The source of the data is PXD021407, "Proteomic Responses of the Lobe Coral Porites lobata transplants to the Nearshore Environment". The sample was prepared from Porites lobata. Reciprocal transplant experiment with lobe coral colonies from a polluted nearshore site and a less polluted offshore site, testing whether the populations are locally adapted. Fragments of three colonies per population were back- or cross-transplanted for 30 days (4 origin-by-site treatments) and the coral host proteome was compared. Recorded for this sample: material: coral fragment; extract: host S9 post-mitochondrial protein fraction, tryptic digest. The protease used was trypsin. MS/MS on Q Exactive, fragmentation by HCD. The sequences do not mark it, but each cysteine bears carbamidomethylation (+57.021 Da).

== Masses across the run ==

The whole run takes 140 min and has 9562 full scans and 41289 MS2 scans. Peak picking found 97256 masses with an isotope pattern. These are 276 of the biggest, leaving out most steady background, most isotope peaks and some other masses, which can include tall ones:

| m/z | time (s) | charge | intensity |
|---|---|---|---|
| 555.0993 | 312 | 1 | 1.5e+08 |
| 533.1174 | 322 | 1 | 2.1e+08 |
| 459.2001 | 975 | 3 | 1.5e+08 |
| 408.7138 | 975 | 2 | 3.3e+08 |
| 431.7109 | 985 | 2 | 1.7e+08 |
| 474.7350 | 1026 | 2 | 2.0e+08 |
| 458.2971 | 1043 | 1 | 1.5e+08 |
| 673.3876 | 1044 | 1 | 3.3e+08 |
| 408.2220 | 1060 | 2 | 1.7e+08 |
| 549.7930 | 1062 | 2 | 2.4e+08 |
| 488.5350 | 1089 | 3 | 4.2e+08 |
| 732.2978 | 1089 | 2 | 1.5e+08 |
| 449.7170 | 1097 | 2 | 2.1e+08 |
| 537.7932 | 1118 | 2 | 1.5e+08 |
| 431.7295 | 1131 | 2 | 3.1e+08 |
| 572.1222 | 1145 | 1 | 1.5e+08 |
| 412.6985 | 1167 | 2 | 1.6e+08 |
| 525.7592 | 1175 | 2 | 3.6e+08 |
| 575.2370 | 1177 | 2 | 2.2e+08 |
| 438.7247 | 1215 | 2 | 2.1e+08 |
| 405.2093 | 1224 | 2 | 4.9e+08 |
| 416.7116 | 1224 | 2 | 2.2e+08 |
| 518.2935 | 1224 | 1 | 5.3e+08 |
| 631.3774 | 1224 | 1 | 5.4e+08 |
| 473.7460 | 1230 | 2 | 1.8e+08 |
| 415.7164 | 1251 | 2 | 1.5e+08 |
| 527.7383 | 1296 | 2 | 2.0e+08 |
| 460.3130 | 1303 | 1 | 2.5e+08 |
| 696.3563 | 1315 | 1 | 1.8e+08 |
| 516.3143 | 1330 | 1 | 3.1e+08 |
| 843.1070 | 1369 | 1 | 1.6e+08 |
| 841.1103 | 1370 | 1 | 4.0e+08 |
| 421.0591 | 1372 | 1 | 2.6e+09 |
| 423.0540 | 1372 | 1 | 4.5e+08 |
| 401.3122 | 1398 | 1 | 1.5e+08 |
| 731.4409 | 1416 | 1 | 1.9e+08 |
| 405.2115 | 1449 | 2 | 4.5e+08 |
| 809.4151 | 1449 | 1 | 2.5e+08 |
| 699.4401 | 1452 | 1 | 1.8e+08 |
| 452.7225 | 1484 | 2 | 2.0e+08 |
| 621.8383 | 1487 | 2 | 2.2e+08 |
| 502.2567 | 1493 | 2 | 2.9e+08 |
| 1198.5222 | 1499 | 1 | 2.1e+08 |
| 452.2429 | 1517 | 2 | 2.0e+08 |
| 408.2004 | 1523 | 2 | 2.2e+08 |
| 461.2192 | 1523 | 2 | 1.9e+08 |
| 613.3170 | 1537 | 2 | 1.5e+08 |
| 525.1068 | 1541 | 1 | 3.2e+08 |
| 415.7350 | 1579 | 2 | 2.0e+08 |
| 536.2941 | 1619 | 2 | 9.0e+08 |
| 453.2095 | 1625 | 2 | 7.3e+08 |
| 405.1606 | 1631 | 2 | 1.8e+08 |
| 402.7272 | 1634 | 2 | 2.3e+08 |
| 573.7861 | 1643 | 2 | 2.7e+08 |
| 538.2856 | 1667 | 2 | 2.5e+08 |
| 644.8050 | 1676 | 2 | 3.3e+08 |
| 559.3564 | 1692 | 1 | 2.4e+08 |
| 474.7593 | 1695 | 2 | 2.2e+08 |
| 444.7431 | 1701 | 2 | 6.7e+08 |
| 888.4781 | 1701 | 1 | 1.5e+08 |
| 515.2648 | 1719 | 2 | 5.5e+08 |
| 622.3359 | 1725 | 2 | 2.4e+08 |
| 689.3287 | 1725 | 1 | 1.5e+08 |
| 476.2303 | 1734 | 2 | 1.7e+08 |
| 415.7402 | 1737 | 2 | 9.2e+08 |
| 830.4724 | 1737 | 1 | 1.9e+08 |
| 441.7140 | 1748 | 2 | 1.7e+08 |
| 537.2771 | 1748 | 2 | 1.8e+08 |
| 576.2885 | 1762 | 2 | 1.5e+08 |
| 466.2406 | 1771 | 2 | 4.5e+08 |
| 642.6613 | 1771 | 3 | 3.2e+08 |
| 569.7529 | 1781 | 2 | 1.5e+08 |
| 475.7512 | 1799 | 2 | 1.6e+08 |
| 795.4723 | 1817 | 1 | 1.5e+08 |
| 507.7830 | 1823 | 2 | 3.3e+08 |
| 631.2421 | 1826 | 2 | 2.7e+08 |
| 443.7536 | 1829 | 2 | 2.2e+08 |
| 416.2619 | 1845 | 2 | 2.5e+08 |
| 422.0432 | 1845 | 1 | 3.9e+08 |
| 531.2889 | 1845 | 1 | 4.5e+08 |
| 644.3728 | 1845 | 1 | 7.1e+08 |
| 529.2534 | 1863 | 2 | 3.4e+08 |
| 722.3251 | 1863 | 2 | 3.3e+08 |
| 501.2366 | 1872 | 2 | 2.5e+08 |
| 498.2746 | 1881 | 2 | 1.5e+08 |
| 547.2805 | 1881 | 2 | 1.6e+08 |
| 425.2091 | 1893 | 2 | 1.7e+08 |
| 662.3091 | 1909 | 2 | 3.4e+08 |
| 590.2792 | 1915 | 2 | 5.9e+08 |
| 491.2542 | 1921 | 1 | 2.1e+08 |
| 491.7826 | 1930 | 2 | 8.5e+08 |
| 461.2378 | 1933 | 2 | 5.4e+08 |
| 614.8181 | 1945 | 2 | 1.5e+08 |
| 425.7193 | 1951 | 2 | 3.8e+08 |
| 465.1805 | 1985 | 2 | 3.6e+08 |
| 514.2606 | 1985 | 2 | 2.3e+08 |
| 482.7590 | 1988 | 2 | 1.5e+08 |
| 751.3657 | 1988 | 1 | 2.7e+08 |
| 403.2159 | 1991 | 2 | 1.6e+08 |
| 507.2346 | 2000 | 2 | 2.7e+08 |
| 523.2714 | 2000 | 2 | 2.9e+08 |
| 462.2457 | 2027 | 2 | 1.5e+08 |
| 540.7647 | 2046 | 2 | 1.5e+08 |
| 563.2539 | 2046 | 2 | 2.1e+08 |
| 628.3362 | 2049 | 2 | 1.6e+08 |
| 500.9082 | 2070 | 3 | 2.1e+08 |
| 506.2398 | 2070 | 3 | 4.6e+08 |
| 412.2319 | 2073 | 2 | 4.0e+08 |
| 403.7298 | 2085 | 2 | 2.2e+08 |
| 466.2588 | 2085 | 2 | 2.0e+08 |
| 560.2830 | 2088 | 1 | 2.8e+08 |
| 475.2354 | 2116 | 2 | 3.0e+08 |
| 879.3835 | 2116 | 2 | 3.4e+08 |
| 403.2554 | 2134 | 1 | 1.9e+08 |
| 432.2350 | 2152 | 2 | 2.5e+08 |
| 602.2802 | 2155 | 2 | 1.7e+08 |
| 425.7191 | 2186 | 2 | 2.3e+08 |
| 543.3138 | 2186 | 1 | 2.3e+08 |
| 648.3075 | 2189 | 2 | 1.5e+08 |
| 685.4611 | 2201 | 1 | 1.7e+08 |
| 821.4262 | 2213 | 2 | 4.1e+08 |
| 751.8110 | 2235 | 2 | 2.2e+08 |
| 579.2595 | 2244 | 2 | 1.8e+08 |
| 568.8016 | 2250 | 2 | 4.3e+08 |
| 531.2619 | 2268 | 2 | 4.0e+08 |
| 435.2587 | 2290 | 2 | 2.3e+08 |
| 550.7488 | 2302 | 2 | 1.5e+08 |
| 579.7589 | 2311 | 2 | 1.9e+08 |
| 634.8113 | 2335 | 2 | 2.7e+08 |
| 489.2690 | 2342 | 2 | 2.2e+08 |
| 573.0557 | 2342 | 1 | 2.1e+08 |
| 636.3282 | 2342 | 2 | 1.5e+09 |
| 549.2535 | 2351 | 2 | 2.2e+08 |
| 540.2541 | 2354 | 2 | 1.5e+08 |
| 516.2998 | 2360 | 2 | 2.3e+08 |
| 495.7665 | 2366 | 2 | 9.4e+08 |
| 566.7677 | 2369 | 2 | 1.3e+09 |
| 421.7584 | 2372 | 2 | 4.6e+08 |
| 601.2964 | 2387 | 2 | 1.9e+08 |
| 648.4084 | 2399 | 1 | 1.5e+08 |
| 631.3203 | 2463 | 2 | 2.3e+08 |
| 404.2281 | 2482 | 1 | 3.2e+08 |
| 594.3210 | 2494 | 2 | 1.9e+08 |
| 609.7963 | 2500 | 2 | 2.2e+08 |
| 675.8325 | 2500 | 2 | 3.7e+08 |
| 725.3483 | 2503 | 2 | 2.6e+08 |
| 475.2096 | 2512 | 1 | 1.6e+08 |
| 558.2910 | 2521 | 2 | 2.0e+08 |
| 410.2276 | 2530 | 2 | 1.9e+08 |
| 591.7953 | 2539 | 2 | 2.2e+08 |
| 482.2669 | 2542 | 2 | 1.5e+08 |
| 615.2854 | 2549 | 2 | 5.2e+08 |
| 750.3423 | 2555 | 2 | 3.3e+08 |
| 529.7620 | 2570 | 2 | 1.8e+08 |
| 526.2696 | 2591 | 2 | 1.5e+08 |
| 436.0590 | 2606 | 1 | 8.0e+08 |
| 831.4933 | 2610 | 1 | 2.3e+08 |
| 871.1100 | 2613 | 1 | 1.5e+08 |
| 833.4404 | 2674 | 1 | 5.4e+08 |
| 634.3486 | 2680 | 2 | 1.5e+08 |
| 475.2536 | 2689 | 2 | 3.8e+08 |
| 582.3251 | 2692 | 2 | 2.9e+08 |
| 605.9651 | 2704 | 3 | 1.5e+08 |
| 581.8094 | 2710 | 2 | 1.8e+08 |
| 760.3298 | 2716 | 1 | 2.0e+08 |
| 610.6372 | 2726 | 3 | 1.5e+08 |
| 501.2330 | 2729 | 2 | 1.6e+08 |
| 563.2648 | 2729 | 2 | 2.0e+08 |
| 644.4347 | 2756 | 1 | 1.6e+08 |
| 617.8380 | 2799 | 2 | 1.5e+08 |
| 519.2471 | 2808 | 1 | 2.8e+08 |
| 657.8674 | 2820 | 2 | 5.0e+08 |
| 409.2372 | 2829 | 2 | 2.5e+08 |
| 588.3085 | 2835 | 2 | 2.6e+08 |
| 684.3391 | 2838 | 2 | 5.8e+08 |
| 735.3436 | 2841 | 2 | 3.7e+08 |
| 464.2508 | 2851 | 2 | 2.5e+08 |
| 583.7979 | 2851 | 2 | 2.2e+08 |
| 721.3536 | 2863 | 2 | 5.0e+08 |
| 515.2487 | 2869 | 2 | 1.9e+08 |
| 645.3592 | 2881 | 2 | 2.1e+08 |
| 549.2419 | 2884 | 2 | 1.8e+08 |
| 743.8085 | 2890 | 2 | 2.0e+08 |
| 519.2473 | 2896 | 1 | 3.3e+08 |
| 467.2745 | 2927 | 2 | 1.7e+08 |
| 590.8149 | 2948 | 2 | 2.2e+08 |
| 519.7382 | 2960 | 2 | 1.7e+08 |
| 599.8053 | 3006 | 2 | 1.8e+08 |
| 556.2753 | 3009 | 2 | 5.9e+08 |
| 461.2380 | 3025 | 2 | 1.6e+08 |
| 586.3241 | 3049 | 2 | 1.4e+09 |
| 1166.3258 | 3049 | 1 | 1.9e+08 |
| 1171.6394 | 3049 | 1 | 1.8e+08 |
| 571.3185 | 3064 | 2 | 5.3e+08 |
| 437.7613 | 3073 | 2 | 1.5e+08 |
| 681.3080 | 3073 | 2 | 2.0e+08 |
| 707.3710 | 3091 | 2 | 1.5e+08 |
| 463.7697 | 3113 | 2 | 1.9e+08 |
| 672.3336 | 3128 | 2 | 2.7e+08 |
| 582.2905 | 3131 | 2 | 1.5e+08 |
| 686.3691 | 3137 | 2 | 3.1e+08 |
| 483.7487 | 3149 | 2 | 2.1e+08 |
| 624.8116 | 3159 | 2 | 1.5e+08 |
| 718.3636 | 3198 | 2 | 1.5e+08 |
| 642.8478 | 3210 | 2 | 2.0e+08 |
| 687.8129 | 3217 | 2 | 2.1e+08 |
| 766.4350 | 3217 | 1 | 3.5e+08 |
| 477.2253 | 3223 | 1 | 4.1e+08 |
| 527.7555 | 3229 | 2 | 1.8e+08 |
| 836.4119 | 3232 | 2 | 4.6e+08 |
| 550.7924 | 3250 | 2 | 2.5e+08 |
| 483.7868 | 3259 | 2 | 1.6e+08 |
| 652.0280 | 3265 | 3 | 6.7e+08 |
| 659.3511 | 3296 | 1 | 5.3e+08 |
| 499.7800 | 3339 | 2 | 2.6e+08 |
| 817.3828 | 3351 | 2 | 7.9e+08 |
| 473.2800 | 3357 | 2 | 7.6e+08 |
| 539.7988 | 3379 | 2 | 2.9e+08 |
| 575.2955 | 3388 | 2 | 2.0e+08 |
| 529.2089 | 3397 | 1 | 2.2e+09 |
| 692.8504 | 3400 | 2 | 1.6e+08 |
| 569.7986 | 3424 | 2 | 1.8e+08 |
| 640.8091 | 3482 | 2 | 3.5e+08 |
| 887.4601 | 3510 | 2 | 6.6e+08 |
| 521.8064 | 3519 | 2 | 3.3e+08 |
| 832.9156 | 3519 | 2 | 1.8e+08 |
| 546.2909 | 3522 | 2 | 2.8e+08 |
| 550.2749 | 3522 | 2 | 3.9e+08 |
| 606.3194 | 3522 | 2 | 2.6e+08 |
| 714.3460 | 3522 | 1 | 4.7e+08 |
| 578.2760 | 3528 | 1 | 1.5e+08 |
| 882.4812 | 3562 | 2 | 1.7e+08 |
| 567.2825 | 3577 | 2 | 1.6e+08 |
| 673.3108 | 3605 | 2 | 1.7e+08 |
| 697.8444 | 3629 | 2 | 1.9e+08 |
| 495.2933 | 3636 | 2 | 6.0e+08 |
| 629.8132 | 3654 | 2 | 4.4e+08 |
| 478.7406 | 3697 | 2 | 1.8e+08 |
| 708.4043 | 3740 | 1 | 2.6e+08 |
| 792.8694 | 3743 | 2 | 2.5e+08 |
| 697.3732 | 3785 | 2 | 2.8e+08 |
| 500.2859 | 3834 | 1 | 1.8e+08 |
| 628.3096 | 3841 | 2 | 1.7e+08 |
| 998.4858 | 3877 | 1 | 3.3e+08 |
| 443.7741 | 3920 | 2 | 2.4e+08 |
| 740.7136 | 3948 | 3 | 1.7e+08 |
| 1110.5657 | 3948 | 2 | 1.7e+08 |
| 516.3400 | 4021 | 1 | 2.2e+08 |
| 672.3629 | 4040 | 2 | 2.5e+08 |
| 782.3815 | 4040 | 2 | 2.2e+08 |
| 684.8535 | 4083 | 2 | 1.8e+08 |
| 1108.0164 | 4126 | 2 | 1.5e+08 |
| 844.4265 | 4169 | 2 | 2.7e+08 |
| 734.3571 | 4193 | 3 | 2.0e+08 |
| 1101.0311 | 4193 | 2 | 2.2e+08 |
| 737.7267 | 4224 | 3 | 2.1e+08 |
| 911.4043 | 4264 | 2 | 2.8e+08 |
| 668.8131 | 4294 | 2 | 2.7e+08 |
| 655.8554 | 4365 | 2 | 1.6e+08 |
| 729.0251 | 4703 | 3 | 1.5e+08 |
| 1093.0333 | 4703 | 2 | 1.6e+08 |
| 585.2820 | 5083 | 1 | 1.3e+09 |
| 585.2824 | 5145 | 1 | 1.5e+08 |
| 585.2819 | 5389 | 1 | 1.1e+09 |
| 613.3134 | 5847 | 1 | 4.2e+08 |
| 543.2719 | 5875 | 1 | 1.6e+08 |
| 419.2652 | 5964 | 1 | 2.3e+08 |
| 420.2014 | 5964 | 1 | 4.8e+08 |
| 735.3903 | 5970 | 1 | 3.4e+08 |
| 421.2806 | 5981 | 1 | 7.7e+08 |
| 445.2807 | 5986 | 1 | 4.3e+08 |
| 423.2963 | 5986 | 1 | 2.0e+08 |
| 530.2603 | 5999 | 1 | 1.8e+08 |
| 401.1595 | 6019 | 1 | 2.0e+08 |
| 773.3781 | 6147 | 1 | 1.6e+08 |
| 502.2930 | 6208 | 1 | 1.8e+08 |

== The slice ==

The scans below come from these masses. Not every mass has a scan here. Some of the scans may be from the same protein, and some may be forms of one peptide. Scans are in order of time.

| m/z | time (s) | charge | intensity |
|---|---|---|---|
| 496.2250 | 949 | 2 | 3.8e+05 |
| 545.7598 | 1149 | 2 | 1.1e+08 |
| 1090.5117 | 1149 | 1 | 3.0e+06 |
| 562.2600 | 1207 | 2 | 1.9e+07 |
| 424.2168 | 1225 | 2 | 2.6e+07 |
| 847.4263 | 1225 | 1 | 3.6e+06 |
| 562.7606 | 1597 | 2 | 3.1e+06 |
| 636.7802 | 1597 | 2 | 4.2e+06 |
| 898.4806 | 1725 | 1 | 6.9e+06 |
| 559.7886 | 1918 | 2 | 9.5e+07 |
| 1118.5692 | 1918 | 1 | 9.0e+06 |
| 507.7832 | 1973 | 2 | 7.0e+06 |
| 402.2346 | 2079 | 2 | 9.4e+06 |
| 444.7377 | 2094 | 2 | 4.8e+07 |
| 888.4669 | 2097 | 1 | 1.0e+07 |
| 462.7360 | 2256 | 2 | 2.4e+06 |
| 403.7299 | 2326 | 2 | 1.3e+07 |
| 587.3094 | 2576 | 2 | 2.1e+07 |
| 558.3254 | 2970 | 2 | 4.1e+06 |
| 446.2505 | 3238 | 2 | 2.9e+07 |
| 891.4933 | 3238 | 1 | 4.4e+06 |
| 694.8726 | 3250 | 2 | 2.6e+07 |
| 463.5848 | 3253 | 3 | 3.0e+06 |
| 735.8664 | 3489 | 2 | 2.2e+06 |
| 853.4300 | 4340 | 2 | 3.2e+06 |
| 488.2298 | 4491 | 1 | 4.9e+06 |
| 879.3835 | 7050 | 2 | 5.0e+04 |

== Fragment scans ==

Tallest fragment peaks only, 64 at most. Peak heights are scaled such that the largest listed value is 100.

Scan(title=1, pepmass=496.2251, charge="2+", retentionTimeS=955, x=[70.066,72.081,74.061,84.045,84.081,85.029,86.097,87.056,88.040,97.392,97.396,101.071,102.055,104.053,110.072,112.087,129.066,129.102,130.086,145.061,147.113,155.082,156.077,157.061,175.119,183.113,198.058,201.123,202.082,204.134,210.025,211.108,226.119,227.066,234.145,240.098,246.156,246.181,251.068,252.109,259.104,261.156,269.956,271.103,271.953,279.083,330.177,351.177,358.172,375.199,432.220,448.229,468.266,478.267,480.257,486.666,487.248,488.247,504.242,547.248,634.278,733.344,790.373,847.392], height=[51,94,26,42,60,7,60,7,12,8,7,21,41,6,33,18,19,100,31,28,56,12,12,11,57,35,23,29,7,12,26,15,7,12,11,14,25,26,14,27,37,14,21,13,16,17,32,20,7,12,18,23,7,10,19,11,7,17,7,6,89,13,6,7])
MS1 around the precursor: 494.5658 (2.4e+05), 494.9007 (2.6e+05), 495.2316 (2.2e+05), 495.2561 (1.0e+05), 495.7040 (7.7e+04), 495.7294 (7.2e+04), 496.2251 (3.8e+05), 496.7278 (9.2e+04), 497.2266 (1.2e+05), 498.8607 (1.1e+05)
Assignments: 72.081 (imm(V)), 84.045 (imm(E-H2O)), 88.040 (imm(D)), 102.055 (imm(E)), 112.087 (imm(R-NH3)), 145.061 (b2+), 175.119 (y1+), 202.082 (b3+), 259.104 (b4+), 330.177 (a5+), 358.172 (b5+), 432.220 (y4+), 547.248 (y5+), 634.278 (y6+), 733.344 (y7+), 790.373 (y8+), 847.392 (y9+)
Best match: SGGGVSDEAGR
How sure: 99%

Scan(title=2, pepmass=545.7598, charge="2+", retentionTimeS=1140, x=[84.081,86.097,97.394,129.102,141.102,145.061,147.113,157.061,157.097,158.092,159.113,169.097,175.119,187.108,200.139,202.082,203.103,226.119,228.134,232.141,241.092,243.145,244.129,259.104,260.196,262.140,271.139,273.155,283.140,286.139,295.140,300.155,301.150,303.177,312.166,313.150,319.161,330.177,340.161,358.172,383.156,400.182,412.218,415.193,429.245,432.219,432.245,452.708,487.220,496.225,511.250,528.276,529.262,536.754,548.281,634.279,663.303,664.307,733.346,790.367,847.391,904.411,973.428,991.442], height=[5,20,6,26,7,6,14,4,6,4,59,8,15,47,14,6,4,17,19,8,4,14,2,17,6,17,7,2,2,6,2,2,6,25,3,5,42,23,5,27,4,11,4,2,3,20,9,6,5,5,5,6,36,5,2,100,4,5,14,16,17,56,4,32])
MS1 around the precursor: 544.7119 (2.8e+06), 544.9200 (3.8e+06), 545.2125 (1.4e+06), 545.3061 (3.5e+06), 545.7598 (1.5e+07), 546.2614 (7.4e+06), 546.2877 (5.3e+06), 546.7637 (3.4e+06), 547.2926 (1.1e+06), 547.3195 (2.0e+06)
Against scan 1, the neutral mass is about 99.07 Da heavier. The peaks in common include that scan's y1+, y4+, y6+, y7+, y8+ and y9+. Shifted by that mass: scan 1's b2+ to 244.129 (b3+ here), b3+ to 301.150 (b4+ here), b4+ to 358.172 (b5+ here).
Assignments: 129.102 (int(GV-CO)), 145.061 (int(SG)), 157.097 (int(GV)), 158.092 (y1-NH3+), 159.113 (a2+), 169.097 (b2-H2O+), 175.119 (y1+), 187.108 (b2+), 202.082 (int(SGG)), 226.119 (b3-H2O+), 232.141 (y2+), 244.129 (b3+), 259.104 (int(SGGG)), 271.139 (int(GGGV)), 273.155 (a4+), 283.140 (b4-H2O+), 301.150 (b4+), 303.177 (y3+), 330.177 (a5+), 340.161 (b5-H2O+), 358.172 (b5+), 415.193 (y4-NH3+), 432.219 (y4+), 452.708 (y10++), 487.220 (y11-H2O++), 496.225 (y11++), 536.754 (p-H2O++), 634.279 (y6+), 733.346 (y7+), 790.367 (y8+), 847.391 (y9+), 904.411 (y10+), 973.428 (y11-H2O+), 991.442 (y11+)
Best match: VSGGGVSDEAGR
How sure: 99%

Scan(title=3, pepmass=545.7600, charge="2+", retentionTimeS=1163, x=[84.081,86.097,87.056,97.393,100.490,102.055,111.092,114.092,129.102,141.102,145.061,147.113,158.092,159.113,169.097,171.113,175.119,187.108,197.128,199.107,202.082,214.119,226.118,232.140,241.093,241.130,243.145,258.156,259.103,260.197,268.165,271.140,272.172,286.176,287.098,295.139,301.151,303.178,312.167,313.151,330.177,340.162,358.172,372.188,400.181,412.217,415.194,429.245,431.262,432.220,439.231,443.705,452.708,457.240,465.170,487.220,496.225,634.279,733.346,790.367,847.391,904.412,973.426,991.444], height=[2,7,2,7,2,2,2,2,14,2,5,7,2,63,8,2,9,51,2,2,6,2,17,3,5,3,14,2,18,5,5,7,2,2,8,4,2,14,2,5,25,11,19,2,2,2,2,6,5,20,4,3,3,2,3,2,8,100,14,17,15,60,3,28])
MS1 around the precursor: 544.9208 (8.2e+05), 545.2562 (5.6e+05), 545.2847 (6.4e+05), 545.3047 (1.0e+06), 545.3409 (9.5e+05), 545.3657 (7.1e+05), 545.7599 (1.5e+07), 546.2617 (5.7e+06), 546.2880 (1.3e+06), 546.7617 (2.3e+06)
The same precursor as scan 2 and at about the same time. Recurring here: that scan's y6+, y7+, y8+, y9+, y10+, y10++, y11+ and y11++.
Assignments: 102.055 (imm(E)), 145.061 (int(SG)), 158.092 (y1-NH3+), 159.113 (a2+), 169.097 (b2-H2O+), 175.119 (y1+), 187.108 (b2+), 202.082 (int(SGG)), 214.119 (int(GGV)), 226.118 (b3-H2O+), 232.140 (y2+), 259.103 (int(SGGG)), 271.140 (int(GGGV)), 301.151 (b4+), 303.178 (y3+), 330.177 (a5+), 340.162 (b5-H2O+), 358.172 (b5+), 415.194 (y4-NH3+), 429.245 (a6+), 432.220 (y4+), 439.231 (b6-H2O+), 443.705 (y10-H2O++), 452.708 (y10++), 457.240 (b6+), 487.220 (y11-H2O++), 496.225 (y11++), 634.279 (y6+), 733.346 (y7+), 790.367 (y8+), 847.391 (y9+), 904.412 (y10+), 973.426 (y11-H2O+), 991.444 (y11+)
Best match: VSGGGVSDEAGR
How sure: 99%

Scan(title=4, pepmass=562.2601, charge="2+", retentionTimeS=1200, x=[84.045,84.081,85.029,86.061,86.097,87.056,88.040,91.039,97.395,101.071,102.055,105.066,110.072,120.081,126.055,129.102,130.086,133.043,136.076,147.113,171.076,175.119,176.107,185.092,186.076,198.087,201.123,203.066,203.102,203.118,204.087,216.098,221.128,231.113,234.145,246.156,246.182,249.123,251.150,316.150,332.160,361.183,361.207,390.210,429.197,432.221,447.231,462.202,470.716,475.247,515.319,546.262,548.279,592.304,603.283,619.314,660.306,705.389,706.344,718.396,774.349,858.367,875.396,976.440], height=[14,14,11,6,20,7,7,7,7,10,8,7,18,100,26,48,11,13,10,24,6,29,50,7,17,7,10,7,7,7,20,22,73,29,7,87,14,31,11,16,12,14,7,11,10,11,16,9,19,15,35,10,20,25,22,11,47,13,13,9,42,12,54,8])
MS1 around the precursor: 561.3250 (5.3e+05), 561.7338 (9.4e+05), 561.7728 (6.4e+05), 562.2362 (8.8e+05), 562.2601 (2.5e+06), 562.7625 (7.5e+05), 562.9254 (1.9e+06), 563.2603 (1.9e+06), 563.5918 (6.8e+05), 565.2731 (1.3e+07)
Assignments: 87.056 (imm(N)), 88.040 (imm(D)), 120.081 (imm(F)), 175.119 (y1+), 185.092 (int(TT-H2O)), 198.087 (int(TN-H2O)), 203.102 (int(TT)), 216.098 (int(TN)), 221.128 (a2+), 231.113 (b2-H2O+), 246.156 (y2+), 249.123 (b2+), 332.160 (b3-H2O+), 361.183 (y3+), 429.197 (y9-H2O++), 432.221 (y4+), 546.262 (y5+), 603.283 (y6+), 660.306 (y7+), 774.349 (y8+), 858.367 (y9-NH3+), 875.396 (y9+), 976.440 (y10+)
Best match: FTTNGGNADAR
How sure: 75%

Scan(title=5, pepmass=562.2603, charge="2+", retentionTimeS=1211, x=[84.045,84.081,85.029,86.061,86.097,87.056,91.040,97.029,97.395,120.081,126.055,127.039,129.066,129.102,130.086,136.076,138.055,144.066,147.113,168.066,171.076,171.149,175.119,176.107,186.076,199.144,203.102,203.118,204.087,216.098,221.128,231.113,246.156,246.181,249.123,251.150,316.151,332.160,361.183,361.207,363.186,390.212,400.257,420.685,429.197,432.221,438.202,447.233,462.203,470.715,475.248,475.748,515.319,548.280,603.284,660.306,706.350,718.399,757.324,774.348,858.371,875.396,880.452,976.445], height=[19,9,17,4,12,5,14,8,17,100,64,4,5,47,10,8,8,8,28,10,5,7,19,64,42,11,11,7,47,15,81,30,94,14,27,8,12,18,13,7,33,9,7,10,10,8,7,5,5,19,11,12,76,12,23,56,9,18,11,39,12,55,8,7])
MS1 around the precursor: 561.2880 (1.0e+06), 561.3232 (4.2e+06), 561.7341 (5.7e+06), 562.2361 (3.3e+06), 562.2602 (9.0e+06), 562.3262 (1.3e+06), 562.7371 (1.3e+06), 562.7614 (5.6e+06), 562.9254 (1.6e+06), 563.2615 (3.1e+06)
Assignments: 87.056 (imm(N)), 120.081 (imm(F)), 175.119 (y1+), 203.102 (int(TT)), 216.098 (int(TN)), 221.128 (a2+), 231.113 (b2-H2O+), 246.156 (y2+), 249.123 (b2+), 332.160 (b3-H2O+), 361.183 (y3+), 429.197 (y9-H2O++), 432.221 (y4+), 438.202 (y9++), 603.284 (y6+), 660.306 (y7+), 757.324 (y8-NH3+), 774.348 (y8+), 858.371 (y9-NH3+), 875.396 (y9+), 976.445 (y10+)
Best match: FTTNGGNADAR
How sure: 75%

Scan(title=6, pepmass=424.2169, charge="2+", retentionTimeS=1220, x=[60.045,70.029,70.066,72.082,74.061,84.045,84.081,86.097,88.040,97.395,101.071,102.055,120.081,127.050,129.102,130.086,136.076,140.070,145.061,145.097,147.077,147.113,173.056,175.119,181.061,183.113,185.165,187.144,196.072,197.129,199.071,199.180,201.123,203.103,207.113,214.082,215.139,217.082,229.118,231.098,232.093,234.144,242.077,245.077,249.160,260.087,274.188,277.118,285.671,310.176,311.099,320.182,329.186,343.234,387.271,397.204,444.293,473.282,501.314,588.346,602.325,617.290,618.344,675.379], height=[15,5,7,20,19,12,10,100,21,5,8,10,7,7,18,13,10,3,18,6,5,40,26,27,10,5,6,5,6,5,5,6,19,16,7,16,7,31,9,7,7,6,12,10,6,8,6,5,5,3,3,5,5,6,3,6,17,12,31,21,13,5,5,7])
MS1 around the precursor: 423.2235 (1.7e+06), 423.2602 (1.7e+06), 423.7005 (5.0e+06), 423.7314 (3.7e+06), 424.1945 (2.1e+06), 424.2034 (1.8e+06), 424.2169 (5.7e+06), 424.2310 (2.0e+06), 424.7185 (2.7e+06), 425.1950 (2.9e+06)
Assignments: 60.045 (imm(S)), 72.082 (imm(V)), 86.097 (imm(L/I)), 88.040 (a1+), 145.061 (a2+), 173.056 (b2+), 175.119 (y1+), 232.093 (a3+), 242.077 (b3-H2O+), 260.087 (b3+), 274.188 (y2+), 285.671 (y6-H2O++), 329.186 (y7-H2O++), 387.271 (y3+), 444.293 (y4+), 501.314 (y5+), 588.346 (y6+), 675.379 (y7+)
Best match: DGSSGGIVR
How sure: 99%

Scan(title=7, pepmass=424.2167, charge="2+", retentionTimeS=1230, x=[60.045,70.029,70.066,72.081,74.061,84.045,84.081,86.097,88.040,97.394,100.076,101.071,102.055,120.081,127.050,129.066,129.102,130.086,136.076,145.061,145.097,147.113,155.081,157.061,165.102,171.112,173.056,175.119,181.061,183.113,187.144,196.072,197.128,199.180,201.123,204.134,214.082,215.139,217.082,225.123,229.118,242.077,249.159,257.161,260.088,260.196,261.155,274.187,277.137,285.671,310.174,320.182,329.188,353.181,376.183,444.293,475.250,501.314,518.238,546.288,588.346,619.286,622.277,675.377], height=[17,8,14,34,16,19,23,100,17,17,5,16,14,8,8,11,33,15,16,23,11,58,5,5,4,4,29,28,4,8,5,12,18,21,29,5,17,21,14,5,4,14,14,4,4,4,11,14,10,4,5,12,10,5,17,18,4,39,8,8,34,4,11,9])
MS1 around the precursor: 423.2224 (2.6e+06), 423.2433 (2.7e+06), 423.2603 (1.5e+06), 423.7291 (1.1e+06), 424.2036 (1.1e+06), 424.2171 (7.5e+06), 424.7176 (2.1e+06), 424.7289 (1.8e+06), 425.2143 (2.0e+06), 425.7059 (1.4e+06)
The same precursor as scan 6 and at about the same time. Shared peaks include that scan's b2+, b3+, y1+, y2+, y4+, y5+, y6+ and y7+.
Assignments: 60.045 (imm(S)), 72.081 (imm(V)), 86.097 (imm(L/I)), 88.040 (a1+), 145.061 (a2+), 173.056 (b2+), 175.119 (y1+), 242.077 (b3-H2O+), 257.161 (y2-NH3+), 260.088 (b3+), 274.187 (y2+), 285.671 (y6-H2O++), 329.188 (y7-H2O++), 444.293 (y4+), 501.314 (y5+), 588.346 (y6+), 675.377 (y7+)
Best match: DGSSGGIVR
How sure: 99%

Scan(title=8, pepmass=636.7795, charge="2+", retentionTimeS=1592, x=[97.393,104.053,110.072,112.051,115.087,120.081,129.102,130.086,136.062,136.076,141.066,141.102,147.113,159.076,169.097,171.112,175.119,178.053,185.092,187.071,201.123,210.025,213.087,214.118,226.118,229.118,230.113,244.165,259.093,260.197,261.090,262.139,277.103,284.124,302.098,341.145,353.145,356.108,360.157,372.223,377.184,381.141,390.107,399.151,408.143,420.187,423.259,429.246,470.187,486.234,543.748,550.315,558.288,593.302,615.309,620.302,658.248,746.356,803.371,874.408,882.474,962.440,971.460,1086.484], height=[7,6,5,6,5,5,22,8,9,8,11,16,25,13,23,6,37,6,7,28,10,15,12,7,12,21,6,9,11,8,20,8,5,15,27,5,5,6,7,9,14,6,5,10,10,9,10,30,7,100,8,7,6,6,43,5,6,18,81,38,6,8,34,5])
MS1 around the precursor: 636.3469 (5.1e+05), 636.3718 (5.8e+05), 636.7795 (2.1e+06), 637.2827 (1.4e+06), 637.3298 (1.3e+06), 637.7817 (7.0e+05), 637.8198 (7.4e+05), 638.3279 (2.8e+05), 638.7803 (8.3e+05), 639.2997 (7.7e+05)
Assignments: 104.053 (imm(M)), 129.102 (y1-H2O+), 130.086 (y1-NH3+), 141.102 (int(PA-CO)), 147.113 (y1+), 159.076 (a2+), 169.097 (int(PA)), 185.092 (int(DP-CO)), 187.071 (b2+), 213.087 (int(DP)), 226.118 (int(PQ)), 284.124 (int(DPA)), 302.098 (b3+), 341.145 (int(DPAG)), 372.223 (y3+), 381.141 (b4-H2O+), 399.151 (b4+), 429.246 (y4+), 470.187 (b5+), 486.234 (y10++), 543.748 (y11++), 558.288 (y5+), 615.309 (y6+), 658.248 (b7+), 746.356 (y7+), 803.371 (y8+), 874.408 (y9+), 971.460 (y10+), 1086.484 (y11+)
Best match: ADDPAGMGEGPQK
How sure: 99%

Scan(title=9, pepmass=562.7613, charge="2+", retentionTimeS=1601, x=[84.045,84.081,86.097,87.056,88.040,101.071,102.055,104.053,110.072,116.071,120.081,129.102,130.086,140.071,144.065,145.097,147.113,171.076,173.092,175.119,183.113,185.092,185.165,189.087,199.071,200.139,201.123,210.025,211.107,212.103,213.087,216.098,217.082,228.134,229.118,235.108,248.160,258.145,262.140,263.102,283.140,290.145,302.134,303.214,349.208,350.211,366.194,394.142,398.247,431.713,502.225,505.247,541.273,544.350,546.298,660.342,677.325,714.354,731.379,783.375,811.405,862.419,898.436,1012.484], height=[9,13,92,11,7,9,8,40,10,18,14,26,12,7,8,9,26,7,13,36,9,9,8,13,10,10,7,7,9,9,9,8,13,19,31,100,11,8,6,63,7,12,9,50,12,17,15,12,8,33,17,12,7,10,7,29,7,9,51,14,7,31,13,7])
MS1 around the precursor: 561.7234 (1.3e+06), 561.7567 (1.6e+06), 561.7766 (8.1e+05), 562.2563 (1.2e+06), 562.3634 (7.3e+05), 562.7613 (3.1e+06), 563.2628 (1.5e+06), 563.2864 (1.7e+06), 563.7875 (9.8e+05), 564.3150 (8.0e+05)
Assignments: 84.045 (imm(Q-NH3)), 84.081 (imm(K-NH3)), 87.056 (imm(N)), 88.040 (a1+), 101.071 (imm(Q)), 104.053 (imm(M)), 120.081 (imm(F)), 175.119 (y1+), 235.108 (a2+), 263.102 (b2+), 303.214 (y2+), 366.194 (y6++), 394.142 (b3+), 431.713 (y7++), 505.247 (y8++), 546.298 (y4+), 660.342 (y5+), 714.354 (y6-NH3+), 731.379 (y6+), 862.419 (y7+)
Best match: DFMANQDKR
How sure: 99%

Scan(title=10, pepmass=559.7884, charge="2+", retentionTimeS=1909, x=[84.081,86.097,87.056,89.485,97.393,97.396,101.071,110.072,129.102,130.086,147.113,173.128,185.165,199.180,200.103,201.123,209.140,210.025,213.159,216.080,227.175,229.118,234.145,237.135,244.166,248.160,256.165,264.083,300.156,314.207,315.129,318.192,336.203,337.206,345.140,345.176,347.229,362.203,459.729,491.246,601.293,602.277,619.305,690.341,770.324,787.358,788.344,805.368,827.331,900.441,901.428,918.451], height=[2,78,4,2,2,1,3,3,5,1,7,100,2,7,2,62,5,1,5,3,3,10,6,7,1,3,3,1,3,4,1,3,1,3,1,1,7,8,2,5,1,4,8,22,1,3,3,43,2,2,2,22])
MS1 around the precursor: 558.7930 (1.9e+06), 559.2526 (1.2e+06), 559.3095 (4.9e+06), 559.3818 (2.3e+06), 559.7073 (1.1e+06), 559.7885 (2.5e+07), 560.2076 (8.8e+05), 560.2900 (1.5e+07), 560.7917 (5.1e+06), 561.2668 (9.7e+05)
Assignments: 84.081 (imm(K-NH3)), 86.097 (imm(L/I)), 87.056 (imm(N)), 101.071 (imm(Q)), 129.102 (y1-H2O+), 130.086 (y1-NH3+), 147.113 (y1+), 173.128 (a2+), 199.180 (int(LI-CO)), 200.103 (int(AQ)), 201.123 (b2+), 227.175 (int(LI)), 229.118 (int(ID)), 248.160 (y2+), 300.156 (int(IDA)), 314.207 (b3+), 315.129 (int(DAQ)), 345.140 (int(ENT)), 345.176 (y3-NH3+), 362.203 (y3+), 459.729 (y8++), 491.246 (y4+), 601.293 (y5-H2O+), 602.277 (y5-NH3+), 619.305 (y5+), 690.341 (y6+), 787.358 (y7-H2O+), 788.344 (y7-NH3+), 805.368 (y7+), 900.441 (y8-H2O+), 901.428 (y8-NH3+), 918.451 (y8+)
Best match: SLIDAQENTK
How sure: 99%

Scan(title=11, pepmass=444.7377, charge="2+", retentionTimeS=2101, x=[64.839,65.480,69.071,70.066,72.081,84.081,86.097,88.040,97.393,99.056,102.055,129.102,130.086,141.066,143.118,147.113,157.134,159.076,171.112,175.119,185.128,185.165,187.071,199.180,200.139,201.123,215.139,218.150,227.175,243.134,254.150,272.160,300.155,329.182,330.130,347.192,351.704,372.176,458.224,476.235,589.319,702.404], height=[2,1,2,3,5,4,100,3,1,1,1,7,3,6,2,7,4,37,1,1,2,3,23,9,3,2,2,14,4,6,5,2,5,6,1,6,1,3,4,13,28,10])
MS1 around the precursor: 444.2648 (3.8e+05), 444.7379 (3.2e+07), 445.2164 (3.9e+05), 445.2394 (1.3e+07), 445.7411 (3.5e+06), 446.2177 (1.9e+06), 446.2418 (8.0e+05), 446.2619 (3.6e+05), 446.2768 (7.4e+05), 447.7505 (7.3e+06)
Assignments: 84.081 (imm(K-NH3)), 86.097 (imm(L/I)), 88.040 (a1+), 102.055 (imm(E)), 129.102 (y1-H2O+), 130.086 (y1-NH3+), 147.113 (y1+), 157.134 (int(AI-CO)), 159.076 (a2+), 185.128 (int(AI)), 187.071 (b2+), 199.180 (int(IL-CO)), 200.139 (y2-H2O+), 201.123 (y2-NH3+), 215.139 (int(LE-CO)), 218.150 (y2+), 227.175 (int(IL)), 243.134 (int(LE)), 272.160 (a3+), 300.155 (b3+), 329.182 (y3-H2O+), 330.130 (int(EEA)), 347.192 (y3+), 351.704 (y6++), 372.176 (int(LEE)), 458.224 (y4-H2O+), 476.235 (y4+), 589.319 (y5+), 702.404 (y6+)
Best match: DAILEEAK
How sure: 99%

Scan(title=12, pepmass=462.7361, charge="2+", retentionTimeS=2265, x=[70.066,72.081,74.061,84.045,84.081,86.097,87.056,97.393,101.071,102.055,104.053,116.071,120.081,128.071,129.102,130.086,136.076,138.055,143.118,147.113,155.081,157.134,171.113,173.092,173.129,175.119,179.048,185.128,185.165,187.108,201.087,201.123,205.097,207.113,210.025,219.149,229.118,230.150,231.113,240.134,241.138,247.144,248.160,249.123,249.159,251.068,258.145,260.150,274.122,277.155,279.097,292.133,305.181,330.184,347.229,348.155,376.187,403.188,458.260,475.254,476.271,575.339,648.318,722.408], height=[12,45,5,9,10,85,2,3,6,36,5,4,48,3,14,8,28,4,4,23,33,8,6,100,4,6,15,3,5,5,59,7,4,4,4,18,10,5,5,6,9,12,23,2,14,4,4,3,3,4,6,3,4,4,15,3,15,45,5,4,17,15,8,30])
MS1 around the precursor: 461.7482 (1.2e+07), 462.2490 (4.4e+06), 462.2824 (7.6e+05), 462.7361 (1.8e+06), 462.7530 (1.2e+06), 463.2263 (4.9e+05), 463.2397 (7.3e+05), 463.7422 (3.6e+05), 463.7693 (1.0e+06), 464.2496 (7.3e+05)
Assignments: 84.081 (imm(K-NH3)), 86.097 (imm(L/I)), 129.102 (y1-H2O+), 130.086 (y1-NH3+), 136.076 (imm(Y)), 147.113 (y1+), 249.159 (a2+), 258.145 (y5-H2O++), 277.155 (b2+), 305.181 (y3+), 403.188 (y4-NH3+), 648.318 (y6+)
Best match: LYDIDASK
How sure: 75%

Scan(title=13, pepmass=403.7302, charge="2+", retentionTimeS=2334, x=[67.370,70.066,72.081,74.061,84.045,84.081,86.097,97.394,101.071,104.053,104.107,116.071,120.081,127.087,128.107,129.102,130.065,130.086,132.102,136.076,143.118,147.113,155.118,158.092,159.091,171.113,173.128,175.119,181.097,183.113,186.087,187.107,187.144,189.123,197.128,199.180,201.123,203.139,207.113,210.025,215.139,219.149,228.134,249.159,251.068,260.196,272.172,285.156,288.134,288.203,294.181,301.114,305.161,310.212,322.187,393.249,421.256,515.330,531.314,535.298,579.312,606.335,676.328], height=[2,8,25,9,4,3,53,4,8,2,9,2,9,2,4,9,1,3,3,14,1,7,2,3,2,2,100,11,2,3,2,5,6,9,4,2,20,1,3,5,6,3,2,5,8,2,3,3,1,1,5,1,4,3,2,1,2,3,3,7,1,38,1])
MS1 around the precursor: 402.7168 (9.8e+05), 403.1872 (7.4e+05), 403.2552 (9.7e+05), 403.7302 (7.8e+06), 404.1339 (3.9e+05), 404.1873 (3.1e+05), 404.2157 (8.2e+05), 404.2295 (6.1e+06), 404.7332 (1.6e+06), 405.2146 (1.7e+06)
Assignments: 72.081 (imm(V)), 74.061 (a1+), 120.081 (imm(F)), 143.118 (int(VA-CO)), 158.092 (y1-NH3+), 171.113 (int(VA)), 173.128 (a2+), 175.119 (y1+), 183.113 (b2-H2O+), 186.087 (int(AN)), 201.123 (b2+), 285.156 (int(VAN)), 305.161 (y2-NH3+), 322.187 (y2+), 421.256 (y3+), 535.298 (y4+), 606.335 (y5+)
Best match: TVANVFR
How sure: 80%

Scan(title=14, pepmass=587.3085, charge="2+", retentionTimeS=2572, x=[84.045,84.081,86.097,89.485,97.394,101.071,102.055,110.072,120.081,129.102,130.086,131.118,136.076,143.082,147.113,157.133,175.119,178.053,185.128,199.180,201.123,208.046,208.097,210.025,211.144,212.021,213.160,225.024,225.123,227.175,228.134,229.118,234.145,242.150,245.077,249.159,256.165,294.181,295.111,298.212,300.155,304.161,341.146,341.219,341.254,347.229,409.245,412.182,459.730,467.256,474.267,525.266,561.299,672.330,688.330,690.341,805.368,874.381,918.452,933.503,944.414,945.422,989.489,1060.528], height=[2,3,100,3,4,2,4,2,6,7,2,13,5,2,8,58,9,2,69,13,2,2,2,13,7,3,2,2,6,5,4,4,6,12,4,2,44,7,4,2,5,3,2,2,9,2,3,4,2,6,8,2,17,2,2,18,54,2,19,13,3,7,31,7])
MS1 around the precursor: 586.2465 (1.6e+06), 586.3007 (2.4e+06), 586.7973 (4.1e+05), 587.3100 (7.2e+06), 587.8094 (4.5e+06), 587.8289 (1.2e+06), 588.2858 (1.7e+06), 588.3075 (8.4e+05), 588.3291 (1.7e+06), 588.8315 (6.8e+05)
Assignments: 84.045 (imm(E-H2O)), 86.097 (imm(L/I)), 102.055 (imm(E)), 143.082 (int(AA)), 157.133 (a2+), 175.119 (y1+), 185.128 (b2+), 201.123 (int(ID-CO)), 229.118 (int(ID)), 245.077 (int(DE)), 256.165 (b3+), 300.155 (int(AID)), 304.161 (y2+), 459.730 (y8++), 474.267 (y4+), 561.299 (y5+), 672.330 (y6-H2O+), 690.341 (y6+), 805.368 (y7+), 918.452 (y8+), 989.489 (y9+), 1060.528 (y10+)
Best match: LAAIDESGIER
How sure: 99%

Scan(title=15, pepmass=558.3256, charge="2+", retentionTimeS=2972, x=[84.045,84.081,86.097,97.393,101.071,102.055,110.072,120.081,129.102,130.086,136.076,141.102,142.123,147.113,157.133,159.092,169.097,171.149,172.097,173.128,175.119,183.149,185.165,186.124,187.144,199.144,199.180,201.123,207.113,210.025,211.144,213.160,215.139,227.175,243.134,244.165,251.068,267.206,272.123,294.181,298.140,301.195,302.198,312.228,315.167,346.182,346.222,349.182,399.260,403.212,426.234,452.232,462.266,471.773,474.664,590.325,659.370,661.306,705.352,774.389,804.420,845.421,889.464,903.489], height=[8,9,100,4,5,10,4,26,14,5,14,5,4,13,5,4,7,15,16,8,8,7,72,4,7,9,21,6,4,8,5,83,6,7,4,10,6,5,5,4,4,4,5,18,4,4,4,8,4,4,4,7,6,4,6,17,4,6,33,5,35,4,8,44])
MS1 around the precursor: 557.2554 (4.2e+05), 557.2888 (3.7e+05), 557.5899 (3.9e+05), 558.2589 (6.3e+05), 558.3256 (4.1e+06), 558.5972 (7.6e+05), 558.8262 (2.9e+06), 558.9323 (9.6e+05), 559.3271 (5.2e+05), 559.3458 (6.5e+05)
Assignments: 84.045 (imm(Q-NH3)), 86.097 (imm(L/I)), 101.071 (imm(Q)), 171.149 (int(VV-CO)), 173.128 (int(LS-CO)), 175.119 (y1+), 185.165 (a2+), 199.144 (int(VV)), 201.123 (int(LS)), 213.160 (b2+), 312.228 (b3+), 349.182 (y3+), 462.266 (y4+), 590.325 (y5+), 705.352 (y6+), 804.420 (y7+), 903.489 (y8+)
Best match: VLVVDQLSSR
How sure: 99%

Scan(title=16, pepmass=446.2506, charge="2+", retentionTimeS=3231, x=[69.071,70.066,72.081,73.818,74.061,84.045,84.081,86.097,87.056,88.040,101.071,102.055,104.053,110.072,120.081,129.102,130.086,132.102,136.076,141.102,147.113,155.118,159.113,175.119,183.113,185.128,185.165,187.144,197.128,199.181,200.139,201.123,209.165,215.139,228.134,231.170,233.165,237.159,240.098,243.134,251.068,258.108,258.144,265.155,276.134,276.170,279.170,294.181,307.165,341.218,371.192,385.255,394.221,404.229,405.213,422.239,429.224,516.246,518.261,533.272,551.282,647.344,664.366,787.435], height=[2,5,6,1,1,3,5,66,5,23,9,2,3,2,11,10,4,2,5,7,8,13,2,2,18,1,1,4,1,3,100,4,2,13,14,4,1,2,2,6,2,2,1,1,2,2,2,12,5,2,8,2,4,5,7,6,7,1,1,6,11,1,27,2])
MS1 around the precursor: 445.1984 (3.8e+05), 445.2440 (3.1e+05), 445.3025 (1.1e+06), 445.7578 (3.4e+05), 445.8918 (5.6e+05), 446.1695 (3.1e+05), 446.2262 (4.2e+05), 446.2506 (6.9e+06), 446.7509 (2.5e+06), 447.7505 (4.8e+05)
Assignments: 84.045 (imm(E-H2O)), 84.081 (imm(K-NH3)), 86.097 (imm(L/I)), 87.056 (a1+), 101.071 (imm(Q)), 102.055 (imm(E)), 120.081 (imm(F)), 129.102 (y1-H2O+), 130.086 (y1-NH3+), 147.113 (y1+), 200.139 (a2+), 215.139 (int(LE-CO)), 228.134 (b2+), 240.098 (int(EQ-H2O)), 243.134 (int(LE)), 258.108 (int(EQ)), 276.134 (int(QF)), 276.170 (y2-H2O+), 294.181 (y2+), 341.218 (b3+), 371.192 (int(LEQ)), 404.229 (y3-H2O+), 405.213 (y3-NH3+), 422.239 (y3+), 518.261 (int(LEQF)), 533.272 (y4-H2O+), 551.282 (y4+), 647.344 (y5-NH3+), 664.366 (y5+)
Best match: NILEQFK
How sure: 99%

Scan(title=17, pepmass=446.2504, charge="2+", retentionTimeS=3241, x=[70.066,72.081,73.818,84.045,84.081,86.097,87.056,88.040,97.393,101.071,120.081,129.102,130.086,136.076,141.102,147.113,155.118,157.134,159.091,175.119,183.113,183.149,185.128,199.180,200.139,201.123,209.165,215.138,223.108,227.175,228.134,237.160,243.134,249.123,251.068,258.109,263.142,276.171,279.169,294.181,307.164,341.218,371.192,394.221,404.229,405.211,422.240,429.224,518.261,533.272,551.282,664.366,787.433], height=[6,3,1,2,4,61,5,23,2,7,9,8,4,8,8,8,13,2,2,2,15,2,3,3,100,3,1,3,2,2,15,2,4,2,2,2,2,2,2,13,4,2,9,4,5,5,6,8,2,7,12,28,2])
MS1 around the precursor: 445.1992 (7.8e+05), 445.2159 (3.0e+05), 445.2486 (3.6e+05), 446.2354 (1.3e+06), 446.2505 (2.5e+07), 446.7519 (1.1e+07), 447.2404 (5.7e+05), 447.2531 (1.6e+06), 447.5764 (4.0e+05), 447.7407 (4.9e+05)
The same precursor as scan 16 and at about the same time. The peaks in common include that scan's b2+, b3+, y1+, y2+, y3+, y4+ and y5+.
Assignments: 84.045 (imm(E-H2O)), 84.081 (imm(K-NH3)), 86.097 (imm(L/I)), 87.056 (a1+), 101.071 (imm(Q)), 120.081 (imm(F)), 129.102 (y1-H2O+), 130.086 (y1-NH3+), 147.113 (y1+), 199.180 (int(IL-CO)), 200.139 (a2+), 215.138 (int(LE-CO)), 227.175 (int(IL)), 228.134 (b2+), 243.134 (int(LE)), 258.109 (int(EQ)), 276.171 (y2-H2O+), 294.181 (y2+), 341.218 (b3+), 371.192 (int(LEQ)), 404.229 (y3-H2O+), 405.211 (y3-NH3+), 422.240 (y3+), 518.261 (int(LEQF)), 533.272 (y4-H2O+), 551.282 (y4+), 664.366 (y5+)
Best match: NILEQFK
How sure: 99%

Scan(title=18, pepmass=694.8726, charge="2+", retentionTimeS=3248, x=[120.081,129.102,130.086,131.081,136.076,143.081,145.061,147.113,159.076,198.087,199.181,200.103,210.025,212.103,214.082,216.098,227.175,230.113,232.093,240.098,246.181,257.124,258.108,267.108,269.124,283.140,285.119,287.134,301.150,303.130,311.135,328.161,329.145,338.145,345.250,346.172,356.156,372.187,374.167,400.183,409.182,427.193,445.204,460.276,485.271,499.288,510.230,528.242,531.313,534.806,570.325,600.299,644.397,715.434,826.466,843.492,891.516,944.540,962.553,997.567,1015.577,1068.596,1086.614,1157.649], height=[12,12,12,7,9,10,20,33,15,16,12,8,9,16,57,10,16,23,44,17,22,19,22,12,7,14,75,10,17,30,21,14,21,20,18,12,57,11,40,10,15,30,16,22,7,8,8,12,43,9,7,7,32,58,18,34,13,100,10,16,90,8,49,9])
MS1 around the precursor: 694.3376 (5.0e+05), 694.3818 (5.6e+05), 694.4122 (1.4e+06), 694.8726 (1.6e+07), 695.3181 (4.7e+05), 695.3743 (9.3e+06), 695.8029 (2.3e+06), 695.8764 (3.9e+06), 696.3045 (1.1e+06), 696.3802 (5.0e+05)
Assignments: 129.102 (y1-H2O+), 130.086 (y1-NH3+), 131.081 (int(SA-CO)), 143.081 (int(AA)), 145.061 (b2+), 147.113 (y1+), 159.076 (int(SA)), 198.087 (int(GSA-H2O)), 200.103 (int(QA)), 212.103 (int(TQ-H2O)), 214.082 (b3-H2O+), 216.098 (int(GSA)), 230.113 (int(TQ)), 232.093 (b3+), 246.181 (y2+), 283.140 (int(ATQ-H2O)), 285.119 (b4-H2O+), 287.134 (int(GSAA)), 301.150 (int(ATQ)), 303.130 (b4+), 345.250 (y3+), 346.172 (a5+), 356.156 (b5-H2O+), 372.187 (int(AATQ)), 374.167 (b5+), 427.193 (b6-H2O+), 445.204 (b6+), 460.276 (y4+), 499.288 (y10-H2O++), 528.242 (b7-H2O+), 531.313 (y5+), 534.806 (y11-H2O++), 570.325 (y12-H2O++), 644.397 (y6+), 715.434 (y7+), 826.466 (y8-NH3+), 843.492 (y8+), 944.540 (y9+), 997.567 (y10-H2O+), 1015.577 (y10+), 1068.596 (y11-H2O+), 1086.614 (y11+), 1157.649 (y12+)
Best match: SGSAAATQAIADVVK
How sure: 99%

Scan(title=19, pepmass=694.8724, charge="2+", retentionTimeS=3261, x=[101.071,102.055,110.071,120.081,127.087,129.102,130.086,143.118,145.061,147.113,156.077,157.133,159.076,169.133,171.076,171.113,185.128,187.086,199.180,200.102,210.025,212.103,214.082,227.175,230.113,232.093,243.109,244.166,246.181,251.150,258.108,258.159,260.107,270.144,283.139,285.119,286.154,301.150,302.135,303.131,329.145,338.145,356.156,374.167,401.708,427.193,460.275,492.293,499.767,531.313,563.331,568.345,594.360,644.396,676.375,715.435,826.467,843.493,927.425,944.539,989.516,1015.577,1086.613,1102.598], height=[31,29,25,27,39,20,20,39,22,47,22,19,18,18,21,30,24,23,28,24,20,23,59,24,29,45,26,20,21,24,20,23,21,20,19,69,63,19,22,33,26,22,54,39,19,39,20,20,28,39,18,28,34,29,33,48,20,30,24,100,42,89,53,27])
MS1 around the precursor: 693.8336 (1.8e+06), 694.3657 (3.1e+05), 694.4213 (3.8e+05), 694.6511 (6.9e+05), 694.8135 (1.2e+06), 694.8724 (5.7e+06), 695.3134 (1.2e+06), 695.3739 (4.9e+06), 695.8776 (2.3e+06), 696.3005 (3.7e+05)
Same precursor as scan 18 and at about the same time. Shared peaks include that scan's y4+, y5+, y6+, y7+, y8+, y9+, y10+ and y11+.
Assignments: 101.071 (imm(Q)), 129.102 (y1-H2O+), 130.086 (y1-NH3+), 145.061 (b2+), 147.113 (y1+), 157.133 (int(AI-CO)), 159.076 (int(SA)), 185.128 (int(AI)), 200.102 (int(QA)), 212.103 (int(TQ-H2O)), 214.082 (b3-H2O+), 230.113 (int(TQ)), 232.093 (b3+), 246.181 (y2+), 283.139 (int(ATQ-H2O)), 285.119 (b4-H2O+), 301.150 (int(ATQ)), 303.131 (b4+), 356.156 (b5-H2O+), 374.167 (b5+), 427.193 (b6-H2O+), 460.275 (y4+), 531.313 (y5+), 644.396 (y6+), 715.435 (y7+), 826.467 (y8-NH3+), 843.493 (y8+), 944.539 (y9+), 1015.577 (y10+), 1086.613 (y11+)
Best match: SGSAAATQAIADVVK
How sure: 99%

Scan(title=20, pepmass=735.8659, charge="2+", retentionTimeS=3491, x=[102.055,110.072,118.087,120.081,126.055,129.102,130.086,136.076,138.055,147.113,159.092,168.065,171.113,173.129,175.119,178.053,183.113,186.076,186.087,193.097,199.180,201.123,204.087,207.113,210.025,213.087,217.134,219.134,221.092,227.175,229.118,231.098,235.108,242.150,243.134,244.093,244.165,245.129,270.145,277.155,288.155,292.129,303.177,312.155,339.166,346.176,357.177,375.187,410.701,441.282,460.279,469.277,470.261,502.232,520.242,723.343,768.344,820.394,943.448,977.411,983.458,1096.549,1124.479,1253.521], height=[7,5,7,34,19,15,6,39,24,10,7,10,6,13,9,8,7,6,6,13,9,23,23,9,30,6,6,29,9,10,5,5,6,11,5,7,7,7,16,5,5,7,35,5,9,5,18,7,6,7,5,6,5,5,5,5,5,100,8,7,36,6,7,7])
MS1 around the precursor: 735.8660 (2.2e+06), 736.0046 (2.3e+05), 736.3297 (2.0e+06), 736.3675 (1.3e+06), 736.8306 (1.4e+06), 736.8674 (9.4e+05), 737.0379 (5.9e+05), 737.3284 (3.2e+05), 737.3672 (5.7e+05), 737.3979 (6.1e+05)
Assignments: 120.081 (imm(F)), 136.076 (imm(Y)), 173.129 (a2+), 175.119 (y1+), 183.113 (b2-H2O+), 201.123 (b2+), 217.134 (int(PF-CO)), 244.093 (int(DQ)), 245.129 (int(PF)), 270.145 (b3-H2O+), 277.155 (int(LY)), 288.155 (b3+), 303.177 (y2+), 357.177 (b4-H2O+), 375.187 (b4+), 410.701 (y7++), 470.261 (b5-H2O+), 723.343 (y6+), 820.394 (y7+), 983.458 (y8+), 1096.549 (y9+)
Best match: LSSSLYPFASDQR
How sure: 99%

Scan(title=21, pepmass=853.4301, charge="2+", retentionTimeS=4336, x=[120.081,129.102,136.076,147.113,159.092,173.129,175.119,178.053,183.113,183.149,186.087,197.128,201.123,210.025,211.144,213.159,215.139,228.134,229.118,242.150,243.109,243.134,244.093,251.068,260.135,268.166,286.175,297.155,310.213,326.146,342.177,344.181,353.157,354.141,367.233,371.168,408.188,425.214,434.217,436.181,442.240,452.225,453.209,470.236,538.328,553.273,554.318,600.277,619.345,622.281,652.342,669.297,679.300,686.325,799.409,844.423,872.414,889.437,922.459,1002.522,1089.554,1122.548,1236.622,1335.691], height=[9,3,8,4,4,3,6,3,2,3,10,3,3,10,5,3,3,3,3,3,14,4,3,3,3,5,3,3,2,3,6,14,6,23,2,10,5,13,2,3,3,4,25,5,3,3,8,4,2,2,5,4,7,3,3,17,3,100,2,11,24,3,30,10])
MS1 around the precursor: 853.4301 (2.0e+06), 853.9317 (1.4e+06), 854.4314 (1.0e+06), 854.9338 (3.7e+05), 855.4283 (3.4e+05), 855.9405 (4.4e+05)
Assignments: 120.081 (imm(F)), 173.129 (int(SI-CO)), 175.119 (y1+), 183.113 (int(SI-H2O)), 183.149 (int(IP-CO)), 186.087 (b2+), 201.123 (int(SI)), 211.144 (int(IP)), 228.134 (int(QV)), 243.109 (b3+), 268.166 (int(PLG)), 342.177 (int(GGQV)), 353.157 (b4-H2O+), 354.141 (b4-NH3+), 371.168 (b4+), 434.217 (y3+), 442.240 (a5+), 452.225 (b5-H2O+), 453.209 (b5-NH3+), 470.236 (b5+), 600.277 (b6-NH3+), 622.281 (y5+), 679.300 (y6+), 686.325 (b7-H2O+), 799.409 (b8-H2O+), 844.423 (p-H2O++), 872.414 (y8-NH3+), 889.437 (y8+), 1002.522 (y9+), 1089.554 (y10+), 1236.622 (y11+), 1335.691 (y12+)
Best match: QGGQVFSIPLGGMCVR
How sure: 99%

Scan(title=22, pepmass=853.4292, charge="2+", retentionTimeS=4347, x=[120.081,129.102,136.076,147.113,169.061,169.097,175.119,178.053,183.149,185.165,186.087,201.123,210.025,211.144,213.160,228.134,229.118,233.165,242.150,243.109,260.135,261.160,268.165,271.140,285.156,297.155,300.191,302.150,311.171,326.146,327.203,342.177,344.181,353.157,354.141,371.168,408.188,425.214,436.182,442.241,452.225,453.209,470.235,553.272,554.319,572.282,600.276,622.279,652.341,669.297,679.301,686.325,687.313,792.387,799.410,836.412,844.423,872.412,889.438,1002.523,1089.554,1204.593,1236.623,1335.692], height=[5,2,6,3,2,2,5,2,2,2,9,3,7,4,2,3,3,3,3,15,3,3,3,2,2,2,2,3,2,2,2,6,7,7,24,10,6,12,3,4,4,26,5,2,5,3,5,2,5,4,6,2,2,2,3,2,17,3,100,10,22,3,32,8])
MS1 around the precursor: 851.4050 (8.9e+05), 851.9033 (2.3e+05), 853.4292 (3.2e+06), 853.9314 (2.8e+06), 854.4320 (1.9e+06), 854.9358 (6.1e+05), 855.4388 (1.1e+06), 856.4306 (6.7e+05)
Same precursor as scan 21 and at about the same time. The peaks in common include scan 21's y1+, y5+, y6+, y8+, y9+, y10+, y11+ and y12+.
Assignments: 120.081 (imm(F)), 169.061 (b2-NH3+), 175.119 (y1+), 183.149 (int(IP-CO)), 186.087 (b2+), 201.123 (int(SI)), 211.144 (int(IP)), 228.134 (int(QV)), 243.109 (b3+), 268.165 (int(PLG)), 285.156 (int(GQV)), 342.177 (int(GGQV)), 353.157 (b4-H2O+), 354.141 (b4-NH3+), 371.168 (b4+), 442.241 (a5+), 452.225 (b5-H2O+), 453.209 (b5-NH3+), 470.235 (b5+), 600.276 (b6-NH3+), 622.279 (y5+), 679.301 (y6+), 686.325 (b7-H2O+), 687.313 (b7-NH3+), 792.387 (y7+), 799.410 (b8-H2O+), 844.423 (p-H2O++), 872.412 (y8-NH3+), 889.438 (y8+), 1002.523 (y9+), 1089.554 (y10+), 1236.623 (y11+), 1335.692 (y12+)
Best match: QGGQVFSIPLGGMCVR
How sure: 99%

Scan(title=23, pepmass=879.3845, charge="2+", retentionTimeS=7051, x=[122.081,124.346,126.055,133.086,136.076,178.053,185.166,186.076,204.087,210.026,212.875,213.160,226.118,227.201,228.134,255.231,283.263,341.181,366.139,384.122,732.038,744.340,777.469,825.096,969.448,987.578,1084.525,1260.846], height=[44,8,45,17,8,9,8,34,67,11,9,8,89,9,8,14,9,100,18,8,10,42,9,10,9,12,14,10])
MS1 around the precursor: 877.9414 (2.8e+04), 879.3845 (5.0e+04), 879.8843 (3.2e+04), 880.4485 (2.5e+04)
Assignments: nothing assigned
Best match: not identified

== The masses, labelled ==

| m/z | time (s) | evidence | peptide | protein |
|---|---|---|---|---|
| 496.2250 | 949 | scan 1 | SGGGVSDEAGR | protein disulfide-isomerase (A0ABN8PCJ7) |
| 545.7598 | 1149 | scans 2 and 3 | VSGGGVSDEAGR | protein disulfide-isomerase (A0ABN8PCJ7) |
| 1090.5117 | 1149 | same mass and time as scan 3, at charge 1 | VSGGGVSDEAGR | protein disulfide-isomerase (A0ABN8PCJ7) |
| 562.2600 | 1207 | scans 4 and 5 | FTTNGGNADAR (uncertain) | - |
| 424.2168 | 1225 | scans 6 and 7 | DGSSGGIVR | proteasome endopeptidase complex (A0ABN8N0W0) |
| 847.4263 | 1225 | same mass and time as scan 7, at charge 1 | DGSSGGIVR | proteasome endopeptidase complex (A0ABN8N0W0) |
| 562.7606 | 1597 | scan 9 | DFMANQDKR | protein disulfide-isomerase (A0ABN8PCJ7) |
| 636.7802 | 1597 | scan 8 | ADDPAGMGEGPQK | Syntaxin-binding protein 1 (A0ABN8QZF1) |
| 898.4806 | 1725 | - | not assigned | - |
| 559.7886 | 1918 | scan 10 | SLIDAQENTK | protein disulfide-isomerase (A0ABN8PCJ7) |
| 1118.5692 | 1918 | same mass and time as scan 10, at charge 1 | SLIDAQENTK | protein disulfide-isomerase (A0ABN8PCJ7) |
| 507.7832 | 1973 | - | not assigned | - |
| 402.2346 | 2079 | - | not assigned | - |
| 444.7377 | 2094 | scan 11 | DAILEEAK | protein disulfide-isomerase (A0ABN8PCJ7) |
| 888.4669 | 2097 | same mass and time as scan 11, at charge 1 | DAILEEAK | protein disulfide-isomerase (A0ABN8PCJ7) |
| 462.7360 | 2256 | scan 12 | LYDIDASK (uncertain) | Large ribosomal subunit protein uL23 N-terminal domain-containing protein (A0ABN8NG70), if the peptide is right |
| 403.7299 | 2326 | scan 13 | TVANVFR (uncertain) | proteasome endopeptidase complex (A0ABN8N0W0), if the peptide is right |
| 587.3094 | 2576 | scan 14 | LAAIDESGIER | proteasome endopeptidase complex (A0ABN8N0W0) |
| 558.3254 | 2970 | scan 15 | VLVVDQLSSR | Syntaxin-binding protein 1 (A0ABN8QZF1) |
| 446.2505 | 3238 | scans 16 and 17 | NILEQFK | protein disulfide-isomerase (A0ABN8PCJ7) |
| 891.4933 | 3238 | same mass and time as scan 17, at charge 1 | NILEQFK | protein disulfide-isomerase (A0ABN8PCJ7) |
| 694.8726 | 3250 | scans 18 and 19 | SGSAAATQAIADVVK | proteasome endopeptidase complex (A0ABN8N0W0) |
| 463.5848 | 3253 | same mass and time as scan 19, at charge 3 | SGSAAATQAIADVVK | proteasome endopeptidase complex (A0ABN8N0W0) |
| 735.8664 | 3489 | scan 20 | LSSSLYPFASDQR | Syntaxin-binding protein 1 (A0ABN8QZF1) |
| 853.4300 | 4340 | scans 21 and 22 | QGGQVFSIPLGGMCVR | proteasome endopeptidase complex (A0ABN8N0W0) |
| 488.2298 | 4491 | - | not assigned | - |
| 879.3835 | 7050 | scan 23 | not assigned | - |

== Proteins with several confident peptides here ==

- Scans 1, 2, 3, 9, 10, 11, 16 and 17: 6 peptides of protein disulfide-isomerase (PLOB_00040313, A0ABN8PCJ7). These scans cover residues 252-263, 273-299 and 347-353 of its 361 residues.
- Scans 6, 7, 14, 18, 19, 21 and 22: 4 peptides of proteasome endopeptidase complex (PLOB_00039462, A0ABN8N0W0). These scans cover residues 79-93, 140-155 and 200-219 of its 233 residues. Scan 13 may belong here too.
- Scans 8, 15 and 20: 3 peptides of Syntaxin-binding protein 1 (PLOB_00010768, A0ABN8QZF1). These scans cover residues 155-164, 360-372 and 638-650 of its 735 residues.